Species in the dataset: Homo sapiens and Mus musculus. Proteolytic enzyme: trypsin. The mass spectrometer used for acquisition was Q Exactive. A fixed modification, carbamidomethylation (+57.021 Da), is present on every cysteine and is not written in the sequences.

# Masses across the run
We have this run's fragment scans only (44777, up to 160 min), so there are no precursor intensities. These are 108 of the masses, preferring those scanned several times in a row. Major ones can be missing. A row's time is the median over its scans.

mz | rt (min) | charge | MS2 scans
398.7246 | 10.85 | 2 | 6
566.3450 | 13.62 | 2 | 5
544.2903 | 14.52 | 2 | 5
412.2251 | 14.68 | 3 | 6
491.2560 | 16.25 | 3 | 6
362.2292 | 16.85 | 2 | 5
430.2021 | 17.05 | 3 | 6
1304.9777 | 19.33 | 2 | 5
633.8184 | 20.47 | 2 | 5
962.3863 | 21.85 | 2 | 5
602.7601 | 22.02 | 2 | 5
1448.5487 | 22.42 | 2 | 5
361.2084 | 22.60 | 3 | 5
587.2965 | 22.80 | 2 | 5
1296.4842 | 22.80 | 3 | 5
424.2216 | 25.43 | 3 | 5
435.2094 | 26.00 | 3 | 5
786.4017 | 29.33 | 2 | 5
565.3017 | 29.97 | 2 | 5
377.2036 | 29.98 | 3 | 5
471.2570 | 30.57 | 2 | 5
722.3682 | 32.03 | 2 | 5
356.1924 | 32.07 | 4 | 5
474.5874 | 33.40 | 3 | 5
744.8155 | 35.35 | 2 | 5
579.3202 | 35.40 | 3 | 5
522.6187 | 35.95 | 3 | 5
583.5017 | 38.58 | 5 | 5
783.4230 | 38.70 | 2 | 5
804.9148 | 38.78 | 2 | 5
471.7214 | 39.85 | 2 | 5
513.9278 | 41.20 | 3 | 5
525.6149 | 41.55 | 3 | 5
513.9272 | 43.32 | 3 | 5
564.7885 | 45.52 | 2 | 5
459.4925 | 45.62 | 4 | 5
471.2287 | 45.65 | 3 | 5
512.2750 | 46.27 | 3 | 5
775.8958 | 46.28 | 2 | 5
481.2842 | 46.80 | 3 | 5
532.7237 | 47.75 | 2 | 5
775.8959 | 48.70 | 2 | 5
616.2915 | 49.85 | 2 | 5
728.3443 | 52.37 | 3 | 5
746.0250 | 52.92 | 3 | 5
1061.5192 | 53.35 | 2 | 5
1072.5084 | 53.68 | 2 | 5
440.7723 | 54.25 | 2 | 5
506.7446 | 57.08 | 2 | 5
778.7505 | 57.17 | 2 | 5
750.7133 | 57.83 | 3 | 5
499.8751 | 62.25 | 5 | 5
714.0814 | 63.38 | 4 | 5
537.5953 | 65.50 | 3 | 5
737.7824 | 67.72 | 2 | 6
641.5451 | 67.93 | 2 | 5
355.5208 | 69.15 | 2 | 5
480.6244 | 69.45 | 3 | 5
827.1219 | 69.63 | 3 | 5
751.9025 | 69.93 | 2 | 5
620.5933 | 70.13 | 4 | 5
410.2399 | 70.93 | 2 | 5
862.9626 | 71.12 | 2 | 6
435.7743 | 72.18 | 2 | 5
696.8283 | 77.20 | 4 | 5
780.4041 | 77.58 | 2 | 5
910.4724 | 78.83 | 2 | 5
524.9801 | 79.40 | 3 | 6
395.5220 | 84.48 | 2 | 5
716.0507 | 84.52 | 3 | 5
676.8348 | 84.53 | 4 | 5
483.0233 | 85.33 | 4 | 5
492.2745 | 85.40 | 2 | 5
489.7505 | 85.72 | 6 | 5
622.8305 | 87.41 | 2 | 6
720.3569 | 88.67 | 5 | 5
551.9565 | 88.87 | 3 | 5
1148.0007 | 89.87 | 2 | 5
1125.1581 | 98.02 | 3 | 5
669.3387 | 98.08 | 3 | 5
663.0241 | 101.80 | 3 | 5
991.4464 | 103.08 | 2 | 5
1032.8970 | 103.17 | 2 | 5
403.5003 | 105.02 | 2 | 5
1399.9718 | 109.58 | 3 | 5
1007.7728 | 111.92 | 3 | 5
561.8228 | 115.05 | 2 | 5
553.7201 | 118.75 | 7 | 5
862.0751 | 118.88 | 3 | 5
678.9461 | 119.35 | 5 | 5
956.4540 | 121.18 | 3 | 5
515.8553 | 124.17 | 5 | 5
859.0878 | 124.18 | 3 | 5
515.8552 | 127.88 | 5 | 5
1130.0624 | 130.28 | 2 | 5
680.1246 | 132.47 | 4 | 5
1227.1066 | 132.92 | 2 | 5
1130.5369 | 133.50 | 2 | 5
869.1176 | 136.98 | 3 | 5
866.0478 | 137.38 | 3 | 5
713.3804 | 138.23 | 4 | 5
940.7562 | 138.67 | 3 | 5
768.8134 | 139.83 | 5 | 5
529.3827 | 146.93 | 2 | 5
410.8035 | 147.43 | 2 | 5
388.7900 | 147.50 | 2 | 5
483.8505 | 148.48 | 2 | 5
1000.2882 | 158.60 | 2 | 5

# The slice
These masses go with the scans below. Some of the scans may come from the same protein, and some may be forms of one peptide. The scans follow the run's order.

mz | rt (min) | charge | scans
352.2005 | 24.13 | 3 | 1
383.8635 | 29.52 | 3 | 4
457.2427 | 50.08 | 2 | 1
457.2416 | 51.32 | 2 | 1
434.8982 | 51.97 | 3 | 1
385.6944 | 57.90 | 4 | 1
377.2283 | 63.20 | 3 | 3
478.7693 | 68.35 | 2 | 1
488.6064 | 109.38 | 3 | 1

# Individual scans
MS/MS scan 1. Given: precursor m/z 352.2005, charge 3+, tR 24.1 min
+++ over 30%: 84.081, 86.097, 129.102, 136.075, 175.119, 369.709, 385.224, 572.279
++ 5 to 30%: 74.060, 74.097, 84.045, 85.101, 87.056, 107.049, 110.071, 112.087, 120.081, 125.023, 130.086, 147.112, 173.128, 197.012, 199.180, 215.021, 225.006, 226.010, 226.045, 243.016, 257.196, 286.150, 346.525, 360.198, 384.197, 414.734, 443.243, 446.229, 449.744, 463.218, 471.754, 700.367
Explained peaks: 175.119 y1 +R, 385.224 y7²⁺, 449.744 y8²⁺ +E, 286.150 b2 +RE, 384.197 b7²⁺, 346.525 precursor-NH3³⁺, 84.045 Imm-E-H2O, 86.097 Imm-L/I, 87.056 Imm-N, 112.087 Imm-R-NH3
Best match: REPGGNRLR, probability 99%
Protein: Fatty acid synthase (FASN, P49327, Homo sapiens)

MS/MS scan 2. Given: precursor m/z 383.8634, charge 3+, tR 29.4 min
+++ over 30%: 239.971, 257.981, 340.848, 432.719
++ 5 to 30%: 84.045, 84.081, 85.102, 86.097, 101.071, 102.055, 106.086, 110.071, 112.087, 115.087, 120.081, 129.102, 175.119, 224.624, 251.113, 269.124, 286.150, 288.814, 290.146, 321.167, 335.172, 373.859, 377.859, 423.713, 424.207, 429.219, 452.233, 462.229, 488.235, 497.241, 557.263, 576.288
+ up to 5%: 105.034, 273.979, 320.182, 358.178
Explained peaks: 175.119 y1 +R, 290.146 y2 +D, 432.719 y7²⁺, 288.814 y7³⁺, 340.848 y8³⁺ +R, 286.150 b2 +ER, 557.263 b5 +PSS, 488.235 b8²⁺ +FRD, 429.219 y3-NH3, 576.288 y4-NH3, 423.713 y7-H2O²⁺, 424.207 y7-NH3²⁺, 269.124 b2-NH3, 102.055 a1, 377.859 precursor-H2O³⁺, 84.045 Imm-E-H2O, 112.087 Imm-R-NH3, 120.081 Imm-F
Best match: ERPSSFRDR, probability 98%
Protein: Arginine/serine-rich protein PNISR (PNISR, Q8TF01, Homo sapiens)

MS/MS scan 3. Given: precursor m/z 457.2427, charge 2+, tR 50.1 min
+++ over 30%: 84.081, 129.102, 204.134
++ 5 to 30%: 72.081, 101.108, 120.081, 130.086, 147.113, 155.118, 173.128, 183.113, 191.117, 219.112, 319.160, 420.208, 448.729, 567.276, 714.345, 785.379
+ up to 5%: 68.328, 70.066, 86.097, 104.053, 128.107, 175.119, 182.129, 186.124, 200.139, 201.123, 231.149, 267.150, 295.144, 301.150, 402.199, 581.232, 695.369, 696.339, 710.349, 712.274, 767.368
Explained peaks: 147.113 y1 +K, 204.134 y2 +G, 319.160 y3 +D, 420.208 y4 +T, 785.379 y7 +LN(+0.98)H, 710.349 b6, 767.368 b7 +G, 129.102 y1-H2O, 130.086 y1-NH3, 186.124 y2-H2O, 301.150 y3-H2O, 402.199 y4-H2O, 101.108 a1, 448.729 precursor-NH3²⁺, 84.081 Imm-K-NH3, 86.097 Imm-L/I
Best match: KLN(+0.98)HTDGK, probability 95%
Protein: Calmodulin-regulated spectrin-associated protein 2 (CAMSAP2, Q08AD1, Homo sapiens)

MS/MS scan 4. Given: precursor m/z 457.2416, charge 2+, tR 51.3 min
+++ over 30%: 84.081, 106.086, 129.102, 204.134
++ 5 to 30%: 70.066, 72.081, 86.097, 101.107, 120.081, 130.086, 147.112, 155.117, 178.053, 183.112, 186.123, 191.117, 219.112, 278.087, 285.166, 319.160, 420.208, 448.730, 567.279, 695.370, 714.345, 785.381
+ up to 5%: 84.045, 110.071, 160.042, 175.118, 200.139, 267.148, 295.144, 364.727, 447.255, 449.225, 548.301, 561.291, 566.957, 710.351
The same precursor as scan 3. Recurring here: scan 3's b6, y1, y2, y3, y4 and y7.
Explained peaks: 147.112 y1 +K, 204.134 y2 +G, 319.160 y3 +D, 420.208 y4 +T, 785.381 y7 +LN(+0.98)H, 710.351 b6, 129.102 y1-H2O, 130.086 y1-NH3, 186.123 y2-H2O, 101.107 a1, 448.730 precursor-NH3²⁺, 84.081 Imm-K-NH3, 86.097 Imm-L/I, 110.071 Imm-H
Best match: KLN(+0.98)HTDGK, probability 95%
Protein: Calmodulin-regulated spectrin-associated protein 2 (CAMSAP2, Q08AD1, Homo sapiens)

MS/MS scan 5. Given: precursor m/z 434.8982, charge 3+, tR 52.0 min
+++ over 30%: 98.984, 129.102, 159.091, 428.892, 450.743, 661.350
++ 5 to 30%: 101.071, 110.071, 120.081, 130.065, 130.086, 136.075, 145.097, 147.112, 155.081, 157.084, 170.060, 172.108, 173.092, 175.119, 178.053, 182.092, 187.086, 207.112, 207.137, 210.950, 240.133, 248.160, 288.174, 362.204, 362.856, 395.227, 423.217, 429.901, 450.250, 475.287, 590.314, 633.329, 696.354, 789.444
Explained peaks: 147.112 y1 +K, 248.160 y2 +T, 362.204 y3 +N, 475.287 y4 +I, 590.314 y5 +D, 661.350 y6 +A, 789.444 y7 +K, 395.227 y7²⁺, 129.102 y1-H2O, 130.086 y1-NH3, 173.092 y3-NH3²⁺, 450.250 y8-H2O²⁺, 450.743 y8-NH3²⁺, 182.092 b2-H2O, 101.071 a1, 172.108 a2, 428.892 precursor-H2O³⁺, 159.091 Imm-W
Best match: QAWQKADINTK, probability 99%
Protein: Large ribosomal subunit protein eL14 (RPL14, P50914, Homo sapiens)

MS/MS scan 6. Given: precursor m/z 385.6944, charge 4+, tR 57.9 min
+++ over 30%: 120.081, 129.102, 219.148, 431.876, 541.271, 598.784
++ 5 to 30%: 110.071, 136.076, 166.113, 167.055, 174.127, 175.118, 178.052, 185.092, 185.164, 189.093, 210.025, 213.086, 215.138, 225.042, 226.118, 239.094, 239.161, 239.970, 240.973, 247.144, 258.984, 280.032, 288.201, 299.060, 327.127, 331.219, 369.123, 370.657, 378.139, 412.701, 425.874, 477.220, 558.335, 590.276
Explained peaks: 175.118 y1 +R, 331.219 y2 +R, 166.113 y2²⁺, 412.701 y7²⁺, 477.220 y8²⁺ +E, 541.271 y9²⁺ +K, 598.784 y10²⁺ +D, 431.876 y11³⁺ +P, 247.144 b2 +FV, 590.276 y10-NH3²⁺, 219.148 a2, 185.092 int. PD-CO, 213.086 int. PD, 120.081 Imm-F
Best match: FVPDKEFSGSDRR, probability 99%
Protein: SNW domain-containing protein 1 (SNW1, Q13573, Homo sapiens)

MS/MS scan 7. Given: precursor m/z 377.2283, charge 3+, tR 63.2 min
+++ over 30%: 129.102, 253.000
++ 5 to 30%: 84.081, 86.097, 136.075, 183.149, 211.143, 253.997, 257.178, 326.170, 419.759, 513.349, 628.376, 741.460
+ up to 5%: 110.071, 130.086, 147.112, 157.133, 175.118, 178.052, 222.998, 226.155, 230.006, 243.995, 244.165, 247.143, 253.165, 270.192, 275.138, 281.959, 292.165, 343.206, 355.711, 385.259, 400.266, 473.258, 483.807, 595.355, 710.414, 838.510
Explained peaks: 147.112 y1 +K, 244.165 y2 +P, 400.266 y3 +R, 513.349 y4 +L, 257.178 y4²⁺, 628.376 y5 +D, 741.460 y6 +L, 838.510 y7 +P, 419.759 y7²⁺, 483.807 y8²⁺ +K, 292.165 b2 +YK, 129.102 y1-H2O, 130.086 y1-NH3, 226.155 y2-H2O, 275.138 b2-NH3, 326.170 int. PLD, 595.355 int. PLDLR, 84.081 Imm-K-NH3, 86.097 Imm-L/I, 136.075 Imm-Y
Best match: YKPLDLRPK, probability 99%
Protein: Large ribosomal subunit protein uL29 (RPL35, P42766, Homo sapiens)

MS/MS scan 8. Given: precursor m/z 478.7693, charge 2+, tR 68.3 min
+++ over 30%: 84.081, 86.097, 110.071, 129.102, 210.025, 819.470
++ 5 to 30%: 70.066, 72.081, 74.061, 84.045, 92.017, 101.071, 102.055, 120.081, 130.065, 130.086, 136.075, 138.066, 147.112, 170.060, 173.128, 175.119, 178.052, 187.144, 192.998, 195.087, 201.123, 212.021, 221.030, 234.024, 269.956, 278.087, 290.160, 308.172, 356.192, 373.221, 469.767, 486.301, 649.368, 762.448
Explained peaks: 175.119 y1 +R, 373.221 y3 +PT, 486.301 y4 +L, 649.368 y5 +Y, 762.448 y6 +L, 819.470 y7 +G, 195.087 b2 +HG, 308.172 b3 +L, 356.192 y3-NH3, 290.160 b3-H2O, 469.767 precursor-H2O²⁺, 70.066 Imm-P, 74.061 Imm-T, 86.097 Imm-L/I, 110.071 Imm-H, 136.075 Imm-Y
Best match: HGLYLPTR, probability 99%
Protein: Fatty acid synthase (FASN, P49327, Homo sapiens)

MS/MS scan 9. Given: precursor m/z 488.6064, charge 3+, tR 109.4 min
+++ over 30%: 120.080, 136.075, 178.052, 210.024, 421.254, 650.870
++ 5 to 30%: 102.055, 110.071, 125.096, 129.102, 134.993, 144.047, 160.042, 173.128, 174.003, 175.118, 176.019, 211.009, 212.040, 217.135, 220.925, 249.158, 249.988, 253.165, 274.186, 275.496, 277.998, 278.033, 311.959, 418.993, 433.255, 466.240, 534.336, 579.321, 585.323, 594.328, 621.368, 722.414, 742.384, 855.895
Explained peaks: 175.118 y1 +R, 274.186 y2 +V, 421.254 y3 +F, 534.336 y4 +L, 621.368 y5 +S, 722.414 y6 +T, 594.328 y10²⁺, 650.870 y11²⁺ +L, 433.255 b3 +YLR, 742.384 b6 +PPN(+0.98), 585.323 y10-H2O²⁺, 249.158 a2, 466.240 int. RPPN(+0.98), 120.080 Imm-F, 136.075 Imm-Y
Best match: YLRPPN(+0.98)TSLFVR, probability 95%
Protein: Serine/arginine-rich splicing factor 10 (SRSF10, O75494, Homo sapiens)

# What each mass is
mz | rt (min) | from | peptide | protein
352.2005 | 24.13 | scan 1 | REPGGNRLR | FASN
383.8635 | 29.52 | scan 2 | ERPSSFRDR | PNISR
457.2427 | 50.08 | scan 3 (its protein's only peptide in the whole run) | KLN(+0.98)HTDGK | CAMSAP2 (rests on one peptide)
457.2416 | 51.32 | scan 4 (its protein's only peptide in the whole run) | KLN(+0.98)HTDGK | CAMSAP2 (rests on one peptide)
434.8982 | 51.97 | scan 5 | QAWQKADINTK | RPL14
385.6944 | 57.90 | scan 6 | FVPDKEFSGSDRR | SNW1
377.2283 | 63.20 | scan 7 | YKPLDLRPK | RPL35
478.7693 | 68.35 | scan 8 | HGLYLPTR | FASN
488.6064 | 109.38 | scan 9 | YLRPPN(+0.98)TSLFVR | SRSF10

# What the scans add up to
- Scans 1 and 8: 2 peptides of Fatty acid synthase (FASN, P49327, Homo sapiens). These scans cover residues 1044-1051 and 1462-1470 of its 2511 residues.